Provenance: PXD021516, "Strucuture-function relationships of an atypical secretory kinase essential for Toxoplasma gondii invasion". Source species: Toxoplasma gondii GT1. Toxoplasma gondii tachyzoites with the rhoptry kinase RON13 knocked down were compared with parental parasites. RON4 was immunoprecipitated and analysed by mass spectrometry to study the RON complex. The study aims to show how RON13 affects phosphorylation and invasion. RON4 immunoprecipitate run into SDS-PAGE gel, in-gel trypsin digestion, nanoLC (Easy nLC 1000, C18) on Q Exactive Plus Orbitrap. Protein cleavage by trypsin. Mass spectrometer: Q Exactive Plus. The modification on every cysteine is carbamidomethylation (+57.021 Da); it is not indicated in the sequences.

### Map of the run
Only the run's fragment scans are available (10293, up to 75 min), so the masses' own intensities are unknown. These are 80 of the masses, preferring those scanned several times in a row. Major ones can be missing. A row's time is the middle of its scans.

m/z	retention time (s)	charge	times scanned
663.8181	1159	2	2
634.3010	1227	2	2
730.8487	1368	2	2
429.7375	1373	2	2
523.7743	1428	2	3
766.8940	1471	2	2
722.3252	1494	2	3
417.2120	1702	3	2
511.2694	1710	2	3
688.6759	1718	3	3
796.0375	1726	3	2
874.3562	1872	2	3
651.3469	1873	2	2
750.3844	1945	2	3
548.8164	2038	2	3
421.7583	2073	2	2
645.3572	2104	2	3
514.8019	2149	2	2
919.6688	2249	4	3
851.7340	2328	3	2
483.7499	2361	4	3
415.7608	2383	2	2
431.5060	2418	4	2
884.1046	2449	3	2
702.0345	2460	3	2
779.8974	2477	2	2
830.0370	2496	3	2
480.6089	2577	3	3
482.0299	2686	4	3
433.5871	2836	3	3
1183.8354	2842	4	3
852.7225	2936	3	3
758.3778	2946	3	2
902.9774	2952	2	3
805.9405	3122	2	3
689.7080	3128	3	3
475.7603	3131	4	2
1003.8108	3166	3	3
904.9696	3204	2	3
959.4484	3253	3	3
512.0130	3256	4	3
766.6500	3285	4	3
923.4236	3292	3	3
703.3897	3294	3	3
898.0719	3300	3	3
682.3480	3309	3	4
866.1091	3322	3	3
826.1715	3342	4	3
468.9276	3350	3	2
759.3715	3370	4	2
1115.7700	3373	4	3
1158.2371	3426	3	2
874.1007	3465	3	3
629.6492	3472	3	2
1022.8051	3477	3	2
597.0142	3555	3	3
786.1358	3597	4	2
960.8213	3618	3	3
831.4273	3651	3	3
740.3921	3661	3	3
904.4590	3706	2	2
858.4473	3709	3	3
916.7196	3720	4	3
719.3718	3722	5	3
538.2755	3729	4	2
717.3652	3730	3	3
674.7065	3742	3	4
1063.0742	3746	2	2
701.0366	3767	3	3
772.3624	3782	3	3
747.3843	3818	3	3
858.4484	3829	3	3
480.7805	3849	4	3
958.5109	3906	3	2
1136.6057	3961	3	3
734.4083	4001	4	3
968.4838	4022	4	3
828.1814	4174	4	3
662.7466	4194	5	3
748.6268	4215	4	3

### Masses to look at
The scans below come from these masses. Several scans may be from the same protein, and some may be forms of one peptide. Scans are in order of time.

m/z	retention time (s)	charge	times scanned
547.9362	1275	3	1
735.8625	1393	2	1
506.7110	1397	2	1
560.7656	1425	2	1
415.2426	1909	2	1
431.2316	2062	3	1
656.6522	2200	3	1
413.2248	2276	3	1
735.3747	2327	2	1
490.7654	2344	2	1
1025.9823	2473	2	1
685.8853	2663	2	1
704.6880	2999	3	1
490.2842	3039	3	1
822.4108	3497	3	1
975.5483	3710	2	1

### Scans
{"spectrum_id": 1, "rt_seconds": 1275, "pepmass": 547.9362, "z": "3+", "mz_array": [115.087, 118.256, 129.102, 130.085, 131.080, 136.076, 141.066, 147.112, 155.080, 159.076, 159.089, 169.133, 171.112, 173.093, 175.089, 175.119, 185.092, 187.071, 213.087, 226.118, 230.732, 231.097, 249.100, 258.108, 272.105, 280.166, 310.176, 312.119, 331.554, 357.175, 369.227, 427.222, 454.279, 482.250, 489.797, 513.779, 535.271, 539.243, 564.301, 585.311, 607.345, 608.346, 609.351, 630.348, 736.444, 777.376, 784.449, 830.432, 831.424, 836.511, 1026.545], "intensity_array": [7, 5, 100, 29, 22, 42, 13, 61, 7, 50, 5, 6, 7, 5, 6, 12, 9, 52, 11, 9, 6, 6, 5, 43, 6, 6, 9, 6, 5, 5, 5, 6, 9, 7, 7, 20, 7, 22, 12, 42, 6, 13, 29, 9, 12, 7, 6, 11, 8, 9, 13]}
Ion assignments: y1 147.112, y5 630.348, y7 830.432, y9 1026.545, y9²⁺ 513.779, y10²⁺ 564.301, b2 187.071, y1-H2O 129.102, y1-NH3 130.085, a2 159.076, ETPV internal 427.222
Rank 1: GEQAETPVEAPKEEK 0.90
From: Ubiquitin interaction motif family protein (TGGT1_223960, A0A125YXU7)

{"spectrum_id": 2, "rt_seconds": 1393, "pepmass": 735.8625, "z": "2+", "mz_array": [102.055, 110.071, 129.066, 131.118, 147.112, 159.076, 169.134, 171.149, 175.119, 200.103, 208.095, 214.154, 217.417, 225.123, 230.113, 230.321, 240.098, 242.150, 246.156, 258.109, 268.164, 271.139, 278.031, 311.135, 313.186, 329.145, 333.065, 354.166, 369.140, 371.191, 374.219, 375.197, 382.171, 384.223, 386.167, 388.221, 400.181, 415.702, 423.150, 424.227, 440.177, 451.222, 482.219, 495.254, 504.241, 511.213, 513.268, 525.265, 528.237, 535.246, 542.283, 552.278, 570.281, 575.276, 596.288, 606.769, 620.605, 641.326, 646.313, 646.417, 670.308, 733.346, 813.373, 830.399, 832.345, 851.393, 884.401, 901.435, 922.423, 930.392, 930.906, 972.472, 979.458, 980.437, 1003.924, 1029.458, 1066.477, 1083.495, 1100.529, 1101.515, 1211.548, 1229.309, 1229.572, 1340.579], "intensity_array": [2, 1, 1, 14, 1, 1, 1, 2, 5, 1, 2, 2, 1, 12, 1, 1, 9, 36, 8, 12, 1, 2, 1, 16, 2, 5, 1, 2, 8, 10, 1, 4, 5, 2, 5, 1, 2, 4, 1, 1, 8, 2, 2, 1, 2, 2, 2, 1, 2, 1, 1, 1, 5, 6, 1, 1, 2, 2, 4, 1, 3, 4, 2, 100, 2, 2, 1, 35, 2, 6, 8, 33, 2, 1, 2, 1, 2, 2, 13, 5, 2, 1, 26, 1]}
Ion assignments: y1 175.119, y2 246.156, y3 375.197, y4 504.241, y5 575.276, y6 646.313, y7 733.346, y8 830.399, y8²⁺ 415.702, y9 901.435, y9²⁺ 451.222, y10 972.472, y11 1100.529, y12 1229.572, b2 242.150, b3 371.191, b5 570.281, b6 641.326, y8-NH3 813.373, y9-NH3 884.401, y11-NH3 1083.495, y13-H2O²⁺ 670.308, b2-NH3 225.123, b3-NH3 354.166, b4-NH3 482.219, b5-H2O 552.278, a2 214.154, SA internal 159.076, QA internal 200.103, SAA internal 230.113, QE-H2O internal 240.098, QE internal 258.109, QAA internal 271.139, EQA-H2O internal 311.135, EQA internal 329.145, QEQ internal 386.167, EQAA internal 400.181, immonium E 102.055
Rank 1: LQEQAAPSAAEEAR 0.99
From: Ubiquitin interaction motif family protein (TGGT1_223960, A0A125YXU7)

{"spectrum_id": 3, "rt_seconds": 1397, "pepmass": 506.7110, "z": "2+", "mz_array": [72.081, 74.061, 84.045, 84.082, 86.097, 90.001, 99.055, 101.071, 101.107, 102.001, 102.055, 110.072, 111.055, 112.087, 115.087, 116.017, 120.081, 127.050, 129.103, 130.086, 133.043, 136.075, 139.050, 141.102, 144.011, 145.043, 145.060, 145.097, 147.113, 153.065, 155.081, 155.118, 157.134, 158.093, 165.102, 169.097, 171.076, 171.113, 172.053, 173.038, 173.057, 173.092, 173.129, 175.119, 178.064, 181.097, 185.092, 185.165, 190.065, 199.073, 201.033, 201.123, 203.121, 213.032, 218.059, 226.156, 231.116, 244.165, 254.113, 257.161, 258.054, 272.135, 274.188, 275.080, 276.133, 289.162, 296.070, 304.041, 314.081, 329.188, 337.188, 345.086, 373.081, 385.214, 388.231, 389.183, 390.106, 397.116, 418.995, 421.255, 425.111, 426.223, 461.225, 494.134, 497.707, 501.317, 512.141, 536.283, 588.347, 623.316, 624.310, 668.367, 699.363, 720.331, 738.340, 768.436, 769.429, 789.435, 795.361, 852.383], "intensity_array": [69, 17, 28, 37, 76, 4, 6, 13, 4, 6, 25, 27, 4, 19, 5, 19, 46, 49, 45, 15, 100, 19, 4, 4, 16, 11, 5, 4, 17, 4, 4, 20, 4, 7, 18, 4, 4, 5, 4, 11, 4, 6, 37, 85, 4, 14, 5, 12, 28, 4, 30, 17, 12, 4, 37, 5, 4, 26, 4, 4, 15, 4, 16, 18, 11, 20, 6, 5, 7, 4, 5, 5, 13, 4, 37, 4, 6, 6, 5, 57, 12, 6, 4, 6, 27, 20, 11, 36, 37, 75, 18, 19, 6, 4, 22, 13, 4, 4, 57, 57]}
Ion assignments: y1 175.119, y2 274.188, y3 421.255, y4 536.283, y5 623.316, y6 738.340, y7 795.361, y8 852.383, b2 218.059, b3 275.080, b4 390.106, y1-NH3 158.093, y2-NH3 257.161, y6-H2O 720.331, y7-H2O²⁺ 389.183, a1 133.043, a2 190.065, p-H2O²⁺ 497.707, GD-CO internal 145.060, GD internal 173.057, immonium V 72.081, immonium R-NH3 112.087, immonium F 120.081
Rank 1: CGGDSDFVR 0.99
From: Ubiquitin interaction motif family protein (TGGT1_223960, A0A125YXU7)

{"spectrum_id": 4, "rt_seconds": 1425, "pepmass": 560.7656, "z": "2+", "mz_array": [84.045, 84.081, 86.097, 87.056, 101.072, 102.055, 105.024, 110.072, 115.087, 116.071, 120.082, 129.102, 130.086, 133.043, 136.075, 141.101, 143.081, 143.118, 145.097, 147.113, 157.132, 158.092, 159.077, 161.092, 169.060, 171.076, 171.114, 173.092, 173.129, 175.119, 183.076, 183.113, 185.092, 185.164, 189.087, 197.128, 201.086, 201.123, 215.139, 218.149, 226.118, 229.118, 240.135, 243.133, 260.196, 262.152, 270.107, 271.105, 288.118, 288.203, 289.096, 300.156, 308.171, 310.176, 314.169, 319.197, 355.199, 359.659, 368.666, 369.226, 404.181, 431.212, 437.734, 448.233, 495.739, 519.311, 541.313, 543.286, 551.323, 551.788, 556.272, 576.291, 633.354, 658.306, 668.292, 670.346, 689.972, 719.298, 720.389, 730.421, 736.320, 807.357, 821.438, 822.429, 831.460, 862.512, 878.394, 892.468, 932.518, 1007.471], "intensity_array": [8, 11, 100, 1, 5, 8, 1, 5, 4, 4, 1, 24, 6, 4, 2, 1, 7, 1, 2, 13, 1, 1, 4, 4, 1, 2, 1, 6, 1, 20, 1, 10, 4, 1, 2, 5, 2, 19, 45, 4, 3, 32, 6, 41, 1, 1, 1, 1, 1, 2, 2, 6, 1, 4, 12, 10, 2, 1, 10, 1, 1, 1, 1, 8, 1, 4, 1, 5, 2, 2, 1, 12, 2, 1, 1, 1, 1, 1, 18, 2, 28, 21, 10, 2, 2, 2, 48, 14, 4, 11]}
Ion assignments: y1 175.119, y2 288.203, y3 448.233, y4 576.291, y5 736.320, y5²⁺ 368.666, y6 807.357, y6²⁺ 404.181, y7 878.394, b2 243.133, b3 314.169, y1-NH3 158.092, y5-NH3 719.298, a2 215.139, AA-CO internal 115.087, AA internal 143.081, EA-CO internal 173.092, EA-H2O internal 183.076, EA internal 201.086, CQ internal 289.096, immonium E-H2O 84.045, immonium L/I 86.097, immonium Q 101.072, immonium E 102.055, immonium C(cam) 133.043
Rank 1: LEAACQCIR 0.99
From: Succinate--CoA ligase [ADP-forming] subunit beta, mitochondrial (TGGT1_309752, A0A125YHZ3)
Another precursor seems to contribute: LDATSNSITAK (2+, m/z 560.80): y1 147.113, y2 218.149, b2 229.118, b3 300.156, y3 319.197, y5 519.311, y6 633.354, y7 720.389, y8 821.438, y9 892.468

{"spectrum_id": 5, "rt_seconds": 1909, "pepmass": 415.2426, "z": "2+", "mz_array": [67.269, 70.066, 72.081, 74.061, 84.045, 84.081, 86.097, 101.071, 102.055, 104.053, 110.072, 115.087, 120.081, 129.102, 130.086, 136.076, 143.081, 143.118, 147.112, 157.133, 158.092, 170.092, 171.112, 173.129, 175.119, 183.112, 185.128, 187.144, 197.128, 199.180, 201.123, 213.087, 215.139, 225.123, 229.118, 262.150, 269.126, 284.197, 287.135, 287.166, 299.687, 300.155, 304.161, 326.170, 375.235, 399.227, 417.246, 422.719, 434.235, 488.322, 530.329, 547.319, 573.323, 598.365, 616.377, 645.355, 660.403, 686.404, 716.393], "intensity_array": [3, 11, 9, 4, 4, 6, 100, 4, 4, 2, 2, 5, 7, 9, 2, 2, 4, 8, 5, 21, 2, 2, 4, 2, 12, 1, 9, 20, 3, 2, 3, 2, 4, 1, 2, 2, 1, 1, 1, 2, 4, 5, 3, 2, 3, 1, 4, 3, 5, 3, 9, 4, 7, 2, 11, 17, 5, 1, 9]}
Ion assignments: y1 175.119, y4 530.329, y5 645.355, y6 716.393, b2 185.128, b3 300.155, y1-NH3 158.092, a2 157.133, immonium E-H2O 84.045, immonium L/I 86.097, immonium E 102.055
Rank 1: LADELLR 0.70 or LAEIVER 0.05
From: Uncharacterized protein (TGGT1_286910, S7W3C7), if the peptide is right

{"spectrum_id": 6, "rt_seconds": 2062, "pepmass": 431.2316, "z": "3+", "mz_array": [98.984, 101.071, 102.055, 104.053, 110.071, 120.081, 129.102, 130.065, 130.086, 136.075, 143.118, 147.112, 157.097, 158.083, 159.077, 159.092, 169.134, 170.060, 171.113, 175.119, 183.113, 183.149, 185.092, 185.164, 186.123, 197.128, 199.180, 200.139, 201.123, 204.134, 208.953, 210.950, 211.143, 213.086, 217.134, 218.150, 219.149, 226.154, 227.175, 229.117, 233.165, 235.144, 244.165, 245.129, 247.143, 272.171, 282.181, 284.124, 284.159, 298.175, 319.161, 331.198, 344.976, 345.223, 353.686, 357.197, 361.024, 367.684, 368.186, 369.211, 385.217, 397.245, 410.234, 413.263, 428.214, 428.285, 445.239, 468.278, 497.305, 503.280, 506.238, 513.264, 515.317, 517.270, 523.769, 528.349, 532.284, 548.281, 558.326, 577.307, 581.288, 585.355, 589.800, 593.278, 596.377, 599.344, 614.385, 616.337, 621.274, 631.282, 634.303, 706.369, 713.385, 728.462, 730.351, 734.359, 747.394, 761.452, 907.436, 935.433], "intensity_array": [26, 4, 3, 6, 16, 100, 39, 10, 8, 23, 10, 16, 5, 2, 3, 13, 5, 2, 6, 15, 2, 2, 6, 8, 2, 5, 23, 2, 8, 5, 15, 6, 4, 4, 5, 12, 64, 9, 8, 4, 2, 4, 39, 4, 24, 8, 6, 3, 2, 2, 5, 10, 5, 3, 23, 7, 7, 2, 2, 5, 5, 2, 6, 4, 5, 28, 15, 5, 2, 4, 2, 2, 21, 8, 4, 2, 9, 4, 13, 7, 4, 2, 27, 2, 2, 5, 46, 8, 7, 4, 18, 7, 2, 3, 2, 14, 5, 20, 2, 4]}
Ion assignments: y1 147.112, y2 244.165, y3 331.198, y4 445.239, y5 558.326, y8²⁺ 532.284, y9²⁺ 589.800, b2 229.117, b3 385.217, b4 548.281, b5 734.359, b5²⁺ 367.684, y1-H2O 129.102, y1-NH3 130.086, y2-H2O 226.154, y3-H2O²⁺ 157.097, y4-NH3 428.214, y8-NH3²⁺ 523.769, y9-NH3²⁺ 581.288, a2 201.123, a5 706.369, DRYW internal 621.274, immonium Y 136.075, immonium W 159.092
Rank 1: LDRYWLNSPK 0.99
From: Transmembrane protein (TGGT1_290030, S7UQ82)

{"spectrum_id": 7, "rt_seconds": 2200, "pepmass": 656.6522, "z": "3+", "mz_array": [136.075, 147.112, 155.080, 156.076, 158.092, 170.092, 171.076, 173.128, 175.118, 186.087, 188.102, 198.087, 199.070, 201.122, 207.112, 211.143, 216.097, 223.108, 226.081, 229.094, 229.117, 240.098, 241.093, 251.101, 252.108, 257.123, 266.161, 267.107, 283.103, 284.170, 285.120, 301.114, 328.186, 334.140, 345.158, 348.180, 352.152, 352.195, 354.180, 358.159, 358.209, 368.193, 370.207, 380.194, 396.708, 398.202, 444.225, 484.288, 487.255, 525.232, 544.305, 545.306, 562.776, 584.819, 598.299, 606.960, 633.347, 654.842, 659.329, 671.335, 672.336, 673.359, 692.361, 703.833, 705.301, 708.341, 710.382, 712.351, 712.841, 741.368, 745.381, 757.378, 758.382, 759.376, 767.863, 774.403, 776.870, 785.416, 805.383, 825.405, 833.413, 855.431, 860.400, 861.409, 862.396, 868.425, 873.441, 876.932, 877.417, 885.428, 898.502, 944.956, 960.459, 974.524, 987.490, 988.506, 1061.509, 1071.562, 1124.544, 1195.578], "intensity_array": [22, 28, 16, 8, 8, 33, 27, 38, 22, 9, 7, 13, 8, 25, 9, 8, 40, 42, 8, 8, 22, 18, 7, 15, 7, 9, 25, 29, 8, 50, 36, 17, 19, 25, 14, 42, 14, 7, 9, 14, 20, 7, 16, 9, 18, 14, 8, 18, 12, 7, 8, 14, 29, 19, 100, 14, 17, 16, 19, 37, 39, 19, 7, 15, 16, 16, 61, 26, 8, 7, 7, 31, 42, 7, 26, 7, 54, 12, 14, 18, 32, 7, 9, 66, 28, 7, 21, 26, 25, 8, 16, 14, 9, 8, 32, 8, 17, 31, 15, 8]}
Ion assignments: y1 147.112, y2 284.170, y4 484.288, y6 710.382, y7 873.441, y8 987.490, y9 1124.544, y9²⁺ 562.776, y10 1195.578, y10²⁺ 598.299, y11²⁺ 654.842, y12²⁺ 712.351, y13²⁺ 776.870, y14²⁺ 833.413, y15²⁺ 876.932, b3 216.097, y2-H2O 266.161, y6-H2O 692.361, y7-H2O 855.431, y12-NH3²⁺ 703.833, y13-H2O²⁺ 767.863, y15-NH3²⁺ 868.425, b3-H2O 198.087, b4-H2O 285.120, b5-H2O 398.202, a3 188.102, IED internal 358.159, immonium Y 136.075
Rank 1: GGTSIEDIAHNYPESIHK 0.99
From: Succinate--CoA ligase [ADP-forming] subunit beta, mitochondrial (TGGT1_309752, A0A125YHZ3)

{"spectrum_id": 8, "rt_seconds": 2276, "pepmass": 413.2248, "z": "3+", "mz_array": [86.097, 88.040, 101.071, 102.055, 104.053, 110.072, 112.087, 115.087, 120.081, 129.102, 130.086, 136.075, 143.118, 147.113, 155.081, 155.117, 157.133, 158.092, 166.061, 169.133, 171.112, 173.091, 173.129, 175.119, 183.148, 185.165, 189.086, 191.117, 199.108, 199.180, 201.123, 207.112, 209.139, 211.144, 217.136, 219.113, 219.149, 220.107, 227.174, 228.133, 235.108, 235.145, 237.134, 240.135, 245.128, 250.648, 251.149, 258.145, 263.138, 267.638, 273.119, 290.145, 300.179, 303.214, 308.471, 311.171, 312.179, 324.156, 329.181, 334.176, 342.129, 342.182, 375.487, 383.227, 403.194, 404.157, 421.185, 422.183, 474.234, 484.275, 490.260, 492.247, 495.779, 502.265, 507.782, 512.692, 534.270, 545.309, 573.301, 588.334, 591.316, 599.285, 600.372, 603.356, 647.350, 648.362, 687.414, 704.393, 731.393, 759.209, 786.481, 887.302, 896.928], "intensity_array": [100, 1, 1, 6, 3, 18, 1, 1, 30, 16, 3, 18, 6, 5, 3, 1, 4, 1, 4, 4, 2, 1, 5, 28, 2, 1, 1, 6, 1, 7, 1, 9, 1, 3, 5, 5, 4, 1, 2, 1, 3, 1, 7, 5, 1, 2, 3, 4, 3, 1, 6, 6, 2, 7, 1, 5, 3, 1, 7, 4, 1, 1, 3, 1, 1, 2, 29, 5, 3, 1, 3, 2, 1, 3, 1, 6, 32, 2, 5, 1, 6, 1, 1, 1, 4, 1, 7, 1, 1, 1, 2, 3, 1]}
Ion assignments: y1 175.119, y2 290.145, y3 421.185, y4 534.270, y4²⁺ 267.638, y5 647.350, b2 258.145, b5 591.316, b6 704.393, y1-NH3 158.092, y2-NH3 273.119, y3-NH3 404.157, b2-H2O 240.135, b3-H2O 403.194, b4-H2O 502.265, b5-H2O 573.301, a1 102.055, VA-CO internal 143.118, VA internal 171.112, IL-CO internal 199.180, IL internal 227.174, YV-CO internal 235.145, YV internal 263.138, YVA internal 334.176, immonium L/I 86.097, immonium D 88.040, immonium M 104.053, immonium R-NH3 112.087, immonium Y 136.075
Rank 1: EKYVAILMDR 0.99
From: Succinate--CoA ligase [ADP-forming] subunit beta, mitochondrial (TGGT1_309752, A0A125YHZ3)

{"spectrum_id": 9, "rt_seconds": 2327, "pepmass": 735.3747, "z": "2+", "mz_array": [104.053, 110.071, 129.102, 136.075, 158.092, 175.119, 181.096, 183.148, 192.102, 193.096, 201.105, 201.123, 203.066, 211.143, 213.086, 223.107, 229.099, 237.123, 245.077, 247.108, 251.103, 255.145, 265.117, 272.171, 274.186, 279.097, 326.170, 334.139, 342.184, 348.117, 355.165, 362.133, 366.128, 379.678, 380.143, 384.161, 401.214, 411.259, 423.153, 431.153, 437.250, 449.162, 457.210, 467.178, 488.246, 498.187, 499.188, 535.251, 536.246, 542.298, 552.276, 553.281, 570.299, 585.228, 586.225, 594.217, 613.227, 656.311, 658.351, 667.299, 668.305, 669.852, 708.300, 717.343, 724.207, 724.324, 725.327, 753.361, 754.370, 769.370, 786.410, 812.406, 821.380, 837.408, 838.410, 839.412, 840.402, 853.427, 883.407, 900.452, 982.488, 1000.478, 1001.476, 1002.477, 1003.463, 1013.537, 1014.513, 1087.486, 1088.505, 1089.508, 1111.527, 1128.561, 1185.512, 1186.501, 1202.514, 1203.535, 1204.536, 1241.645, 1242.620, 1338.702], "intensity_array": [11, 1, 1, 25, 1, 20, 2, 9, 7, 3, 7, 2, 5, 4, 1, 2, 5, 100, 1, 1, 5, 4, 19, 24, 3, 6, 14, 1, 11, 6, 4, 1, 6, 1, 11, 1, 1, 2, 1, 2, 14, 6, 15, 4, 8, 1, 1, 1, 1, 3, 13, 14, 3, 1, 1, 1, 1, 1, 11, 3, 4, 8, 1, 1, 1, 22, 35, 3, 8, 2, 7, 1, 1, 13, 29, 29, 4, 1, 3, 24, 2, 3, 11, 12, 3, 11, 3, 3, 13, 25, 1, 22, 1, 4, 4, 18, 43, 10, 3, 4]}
Ion assignments: y1 175.119, y2 272.171, y3 401.214, y4 488.246, y6 658.351, y7 786.410, y8 900.452, y9 1013.537, y10 1128.561, y11 1241.645, y12 1338.702, y12²⁺ 669.852, b2 229.099, b3 342.184, b4 457.210, b5 570.299, y1-NH3 158.092, y2-NH3 255.145, y10-NH3 1111.527, a2 201.105, a5 542.298, PID internal 326.170, immonium M 104.053
Rank 1: MPIDINQGISEPR 0.99
From: Succinate--CoA ligase [ADP-forming] subunit beta, mitochondrial (TGGT1_309752, A0A125YHZ3)

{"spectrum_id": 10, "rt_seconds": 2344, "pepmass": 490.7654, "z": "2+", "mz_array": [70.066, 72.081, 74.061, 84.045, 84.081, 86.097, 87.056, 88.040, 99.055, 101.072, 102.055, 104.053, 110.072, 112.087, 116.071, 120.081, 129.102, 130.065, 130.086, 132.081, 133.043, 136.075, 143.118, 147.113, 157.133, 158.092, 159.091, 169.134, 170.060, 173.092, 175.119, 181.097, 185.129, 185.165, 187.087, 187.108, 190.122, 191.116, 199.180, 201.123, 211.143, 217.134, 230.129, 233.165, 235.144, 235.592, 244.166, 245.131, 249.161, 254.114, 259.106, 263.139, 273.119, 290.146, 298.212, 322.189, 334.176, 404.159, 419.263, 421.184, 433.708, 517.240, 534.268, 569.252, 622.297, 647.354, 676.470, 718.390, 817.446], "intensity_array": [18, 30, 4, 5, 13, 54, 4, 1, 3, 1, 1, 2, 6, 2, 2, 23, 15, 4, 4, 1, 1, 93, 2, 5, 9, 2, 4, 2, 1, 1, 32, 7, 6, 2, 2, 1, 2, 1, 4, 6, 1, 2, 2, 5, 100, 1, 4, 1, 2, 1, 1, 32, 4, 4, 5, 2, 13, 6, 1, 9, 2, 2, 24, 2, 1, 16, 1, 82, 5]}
Compared with scan 8, this peptide measures about 257.14 Da lighter. Recurring here: that scan's y1, y2, y3, y4 and y5. Moved by the same mass: scan 8's b5 to 334.176 (b3 here).
Ion assignments: y1 175.119, y2 290.146, y3 421.184, y4 534.268, y5 647.354, y6 718.390, b2 263.139, b3 334.176, y1-NH3 158.092, y2-NH3 273.119, y3-NH3 404.159, y4-NH3 517.240, b2-H2O 245.131, a2 235.144, AI-CO internal 157.133, AI internal 185.129, AIL internal 298.212, immonium V 72.081, immonium L/I 86.097, immonium D 88.040, immonium M 104.053, immonium R-NH3 112.087, immonium Y 136.075
Rank 1: YVAILMDR 0.99
From: Succinate--CoA ligase [ADP-forming] subunit beta, mitochondrial (TGGT1_309752, A0A125YHZ3)

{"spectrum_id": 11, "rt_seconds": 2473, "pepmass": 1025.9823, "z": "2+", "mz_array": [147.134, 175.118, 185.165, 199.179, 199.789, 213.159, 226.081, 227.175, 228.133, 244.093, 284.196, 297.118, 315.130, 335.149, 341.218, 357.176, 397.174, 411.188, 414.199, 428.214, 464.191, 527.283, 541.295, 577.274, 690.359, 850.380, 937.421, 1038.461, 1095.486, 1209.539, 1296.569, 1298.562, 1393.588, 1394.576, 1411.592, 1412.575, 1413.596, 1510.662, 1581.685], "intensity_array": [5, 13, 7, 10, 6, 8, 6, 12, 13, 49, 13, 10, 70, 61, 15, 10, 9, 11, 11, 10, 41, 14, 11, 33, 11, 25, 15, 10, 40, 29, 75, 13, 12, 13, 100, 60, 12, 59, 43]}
Ion assignments: y1 175.118, y2 335.149, y3 464.191, y4 577.274, y5 690.359, y6 850.380, y7 937.421, y8 1038.461, y9 1095.486, y10 1209.539, y11 1296.569, y12 1411.592, y13 1510.662, y14 1581.685, b2 227.175, b3 341.218, b5 541.295, y12-H2O 1393.588, y12-NH3 1394.576, a2 199.179, NE-H2O internal 226.081, LN internal 228.133, NE internal 244.093, NEA-H2O internal 297.118, NEA internal 315.130, LNE internal 357.176, NEAV internal 414.199, LNEA internal 428.214
Rank 1: LLNEAVDSNGTSCLLECR 0.99
From: Ubiquitin interaction motif family protein (TGGT1_223960, A0A125YXU7)

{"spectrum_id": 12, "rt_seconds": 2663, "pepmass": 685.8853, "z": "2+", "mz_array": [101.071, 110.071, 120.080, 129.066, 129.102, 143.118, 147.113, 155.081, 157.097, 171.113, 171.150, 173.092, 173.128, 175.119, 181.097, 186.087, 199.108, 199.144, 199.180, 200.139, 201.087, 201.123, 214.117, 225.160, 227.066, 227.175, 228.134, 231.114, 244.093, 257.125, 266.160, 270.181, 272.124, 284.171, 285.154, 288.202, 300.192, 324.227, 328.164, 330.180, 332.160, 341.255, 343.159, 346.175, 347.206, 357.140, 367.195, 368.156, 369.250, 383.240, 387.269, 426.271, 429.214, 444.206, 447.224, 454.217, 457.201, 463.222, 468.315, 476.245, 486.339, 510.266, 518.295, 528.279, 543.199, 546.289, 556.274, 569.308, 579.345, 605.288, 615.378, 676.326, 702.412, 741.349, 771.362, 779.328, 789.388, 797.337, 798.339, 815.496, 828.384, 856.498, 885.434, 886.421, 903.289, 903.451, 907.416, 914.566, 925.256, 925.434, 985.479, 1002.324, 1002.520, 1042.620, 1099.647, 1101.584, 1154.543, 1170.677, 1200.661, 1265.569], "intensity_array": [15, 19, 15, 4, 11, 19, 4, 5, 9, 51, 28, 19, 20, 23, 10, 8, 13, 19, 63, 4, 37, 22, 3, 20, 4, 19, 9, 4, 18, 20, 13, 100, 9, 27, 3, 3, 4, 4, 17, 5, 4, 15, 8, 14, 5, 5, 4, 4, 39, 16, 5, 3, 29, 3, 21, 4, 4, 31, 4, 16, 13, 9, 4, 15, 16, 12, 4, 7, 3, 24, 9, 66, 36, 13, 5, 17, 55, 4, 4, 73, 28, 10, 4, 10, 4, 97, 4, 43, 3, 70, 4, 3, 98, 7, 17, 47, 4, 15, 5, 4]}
Ion assignments: y1 175.119, y2 288.202, y3 387.269, y4 486.339, y5 615.378, y6 702.412, y7 815.496, y8 914.566, y9 1042.620, y10 1099.647, y11 1170.677, b2 201.087, b3 272.124, b5 457.201, b6 556.274, b9 885.434, a2 173.092, a6 528.279, immonium Q 101.071
Rank 1: AEAGQVLSEVVLR 0.99
From: Ubiquitin interaction motif family protein (TGGT1_223960, A0A125YXU7)
Another precursor seems to contribute: ILPTFTVQDIPSGDADVHK (3+, m/z 685.02): y1 147.113, b2 227.175, y2 284.171, b3 324.227, y3 383.240, y7 741.349, y8 828.384, y9 925.434

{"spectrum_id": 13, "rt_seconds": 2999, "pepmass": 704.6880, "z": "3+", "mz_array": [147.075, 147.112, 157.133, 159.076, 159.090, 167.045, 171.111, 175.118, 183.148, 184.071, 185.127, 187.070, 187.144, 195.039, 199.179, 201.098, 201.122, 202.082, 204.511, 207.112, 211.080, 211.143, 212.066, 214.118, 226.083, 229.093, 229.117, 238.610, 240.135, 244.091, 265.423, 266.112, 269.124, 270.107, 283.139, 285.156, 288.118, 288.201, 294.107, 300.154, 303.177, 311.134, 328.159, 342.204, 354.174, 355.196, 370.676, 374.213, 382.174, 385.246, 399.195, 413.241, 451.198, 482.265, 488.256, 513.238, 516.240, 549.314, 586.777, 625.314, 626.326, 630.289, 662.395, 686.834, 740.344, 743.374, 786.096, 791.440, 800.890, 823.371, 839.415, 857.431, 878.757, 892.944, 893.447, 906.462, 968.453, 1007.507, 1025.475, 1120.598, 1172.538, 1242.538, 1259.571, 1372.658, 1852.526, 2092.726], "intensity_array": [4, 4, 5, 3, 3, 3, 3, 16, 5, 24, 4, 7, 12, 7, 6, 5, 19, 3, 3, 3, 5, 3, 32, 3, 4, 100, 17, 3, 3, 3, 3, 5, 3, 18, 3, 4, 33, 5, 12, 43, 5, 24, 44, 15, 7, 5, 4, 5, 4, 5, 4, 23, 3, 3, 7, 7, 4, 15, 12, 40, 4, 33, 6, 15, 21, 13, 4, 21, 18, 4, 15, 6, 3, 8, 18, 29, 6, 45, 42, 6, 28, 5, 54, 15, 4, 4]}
Ion assignments: y1 175.118, y2 303.177, y3 374.213, y4 488.256, y5 625.314, y6 740.344, y6²⁺ 370.676, y7 839.415, y8 968.453, y9 1025.475, y9²⁺ 513.238, y10 1172.538, y10²⁺ 586.777, y11 1259.571, y11²⁺ 630.289, y12 1372.658, y12²⁺ 686.834, y13²⁺ 743.374, y14²⁺ 800.890, y15²⁺ 857.431, y16²⁺ 892.944, b2 229.093, b3 328.159, b4 399.195, y11-NH3 1242.538, b2-H2O 211.080, b2-NH3 212.066, b3-NH3 311.134, b4-NH3 382.174, a2 201.098, AL-CO internal 157.133, GE-CO internal 159.076, VA internal 171.111, AL internal 185.127, GE internal 187.070, IS internal 201.122, NV internal 214.118, LD internal 229.117, NVA internal 285.156, ALD internal 300.154, LDL internal 342.204, ALDL internal 413.241
Rank 1: NNVALDLISFGEVDHNAQR 0.99
From: Ubiquitin interaction motif family protein (TGGT1_223960, A0A125YXU7)

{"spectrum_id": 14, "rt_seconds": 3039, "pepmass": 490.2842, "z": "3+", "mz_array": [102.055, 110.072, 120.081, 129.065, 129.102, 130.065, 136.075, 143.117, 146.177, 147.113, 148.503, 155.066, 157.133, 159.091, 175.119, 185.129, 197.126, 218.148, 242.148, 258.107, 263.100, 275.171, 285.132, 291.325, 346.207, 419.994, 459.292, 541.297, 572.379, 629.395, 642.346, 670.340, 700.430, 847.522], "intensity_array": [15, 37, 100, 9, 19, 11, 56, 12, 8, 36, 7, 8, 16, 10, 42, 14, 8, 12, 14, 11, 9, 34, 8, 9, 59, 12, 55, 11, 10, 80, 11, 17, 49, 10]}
Ion assignments: y1 147.113, y2 218.148, y3 275.171, y4 346.207, y5 459.292, y6 572.379, y7 629.395, y8 700.430, b2 185.129, b5 541.297, b6 670.340, y1-H2O 129.102, a2 157.133, a6 642.346, AG internal 129.065, AGL internal 242.148, QE internal 258.107, immonium E 102.055
Rank 1: LAVQEEVAGLIAGAK 0.99
From: Ubiquitin interaction motif family protein (TGGT1_223960, A0A125YXU7)

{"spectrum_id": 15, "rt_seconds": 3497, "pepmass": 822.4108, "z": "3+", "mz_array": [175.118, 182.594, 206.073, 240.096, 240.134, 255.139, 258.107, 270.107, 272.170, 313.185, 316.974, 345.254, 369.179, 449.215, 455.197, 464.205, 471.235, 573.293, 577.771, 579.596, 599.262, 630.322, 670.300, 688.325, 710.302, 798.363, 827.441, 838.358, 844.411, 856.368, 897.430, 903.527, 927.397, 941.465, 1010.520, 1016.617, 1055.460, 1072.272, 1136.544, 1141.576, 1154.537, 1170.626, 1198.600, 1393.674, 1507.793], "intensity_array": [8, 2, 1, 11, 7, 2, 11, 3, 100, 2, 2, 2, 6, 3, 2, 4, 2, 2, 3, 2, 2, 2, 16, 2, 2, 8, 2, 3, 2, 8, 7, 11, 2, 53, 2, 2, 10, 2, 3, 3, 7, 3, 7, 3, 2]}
Ion assignments: y1 175.118, y2 272.170, y5 573.293, y6 688.325, y8 844.411, y9 941.465, y9²⁺ 471.235, y11 1141.576, y12 1198.600, b2 258.107, b8 856.368, b9 927.397, b10 1055.460, b11 1154.537, b2-H2O 240.096, b8-H2O 838.358, PGD internal 270.107, LAQ internal 313.185, PGDSEL internal 599.262
Rank 1: EQPGDSELAQVLGSLPGVDVSDPR 0.99
From: Ubiquitin interaction motif family protein (TGGT1_223960, A0A125YXU7)

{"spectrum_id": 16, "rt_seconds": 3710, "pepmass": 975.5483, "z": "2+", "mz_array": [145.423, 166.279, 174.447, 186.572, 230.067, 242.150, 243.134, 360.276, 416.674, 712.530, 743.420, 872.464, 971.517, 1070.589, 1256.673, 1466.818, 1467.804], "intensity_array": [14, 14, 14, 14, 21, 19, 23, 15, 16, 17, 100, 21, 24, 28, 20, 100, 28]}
Ion assignments: y6 743.420, y7 872.464, y8 971.517, y9 1070.589, y10 1256.673, y12 1466.818, b2 243.134, LQ internal 242.150
Rank 1: EILQPLWVVEPPNFLR 0.90
From: Transmembrane protein (TGGT1_290030, S7UQ82)

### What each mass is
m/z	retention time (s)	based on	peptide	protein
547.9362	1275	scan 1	GEQAETPVEAPKEEK	Ubiquitin interaction motif family protein (A0A125YXU7)
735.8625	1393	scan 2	LQEQAAPSAAEEAR	Ubiquitin interaction motif family protein (A0A125YXU7)
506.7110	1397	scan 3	CGGDSDFVR	Ubiquitin interaction motif family protein (A0A125YXU7)
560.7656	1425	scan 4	LEAACQCIR	Succinate--CoA ligase [ADP-forming] subunit beta, mitochondrial (A0A125YHZ3)
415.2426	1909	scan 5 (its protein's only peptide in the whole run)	LADELLR (uncertain)	Uncharacterized protein (S7W3C7), if the peptide is right (rests on one peptide)
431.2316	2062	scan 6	LDRYWLNSPK	Transmembrane protein (S7UQ82)
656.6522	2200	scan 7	GGTSIEDIAHNYPESIHK	Succinate--CoA ligase [ADP-forming] subunit beta, mitochondrial (A0A125YHZ3)
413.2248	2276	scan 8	EKYVAILMDR	Succinate--CoA ligase [ADP-forming] subunit beta, mitochondrial (A0A125YHZ3)
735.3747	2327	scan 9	MPIDINQGISEPR	Succinate--CoA ligase [ADP-forming] subunit beta, mitochondrial (A0A125YHZ3)
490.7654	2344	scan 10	YVAILMDR	Succinate--CoA ligase [ADP-forming] subunit beta, mitochondrial (A0A125YHZ3)
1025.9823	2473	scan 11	LLNEAVDSNGTSCLLECR	Ubiquitin interaction motif family protein (A0A125YXU7)
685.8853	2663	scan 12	AEAGQVLSEVVLR	Ubiquitin interaction motif family protein (A0A125YXU7)
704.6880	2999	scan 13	NNVALDLISFGEVDHNAQR	Ubiquitin interaction motif family protein (A0A125YXU7)
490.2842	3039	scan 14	LAVQEEVAGLIAGAK	Ubiquitin interaction motif family protein (A0A125YXU7)
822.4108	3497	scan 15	EQPGDSELAQVLGSLPGVDVSDPR	Ubiquitin interaction motif family protein (A0A125YXU7)
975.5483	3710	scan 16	EILQPLWVVEPPNFLR	Transmembrane protein (S7UQ82)

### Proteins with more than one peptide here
- Scans 1, 2, 3, 11, 12, 13, 14 and 15: 8 peptides of Ubiquitin interaction motif family protein (TGGT1_223960, A0A125YXU7). These scans cover residues 26-40, 81-89, 135-153, 156-186, 245-258, 323-337 and 339-362 of its 388 residues.
- Scans 4, 7, 8, 9 and 10: 5 peptides of Succinate--CoA ligase [ADP-forming] subunit beta, mitochondrial (TGGT1_309752, A0A125YHZ3). These scans cover residues 195-204, 217-247 and 262-270 of its 498 residues.
- Scans 6 and 16: 2 peptides of Transmembrane protein (TGGT1_290030, S7UQ82). These scans cover residues 57-72 and 120-129 of its 229 residues.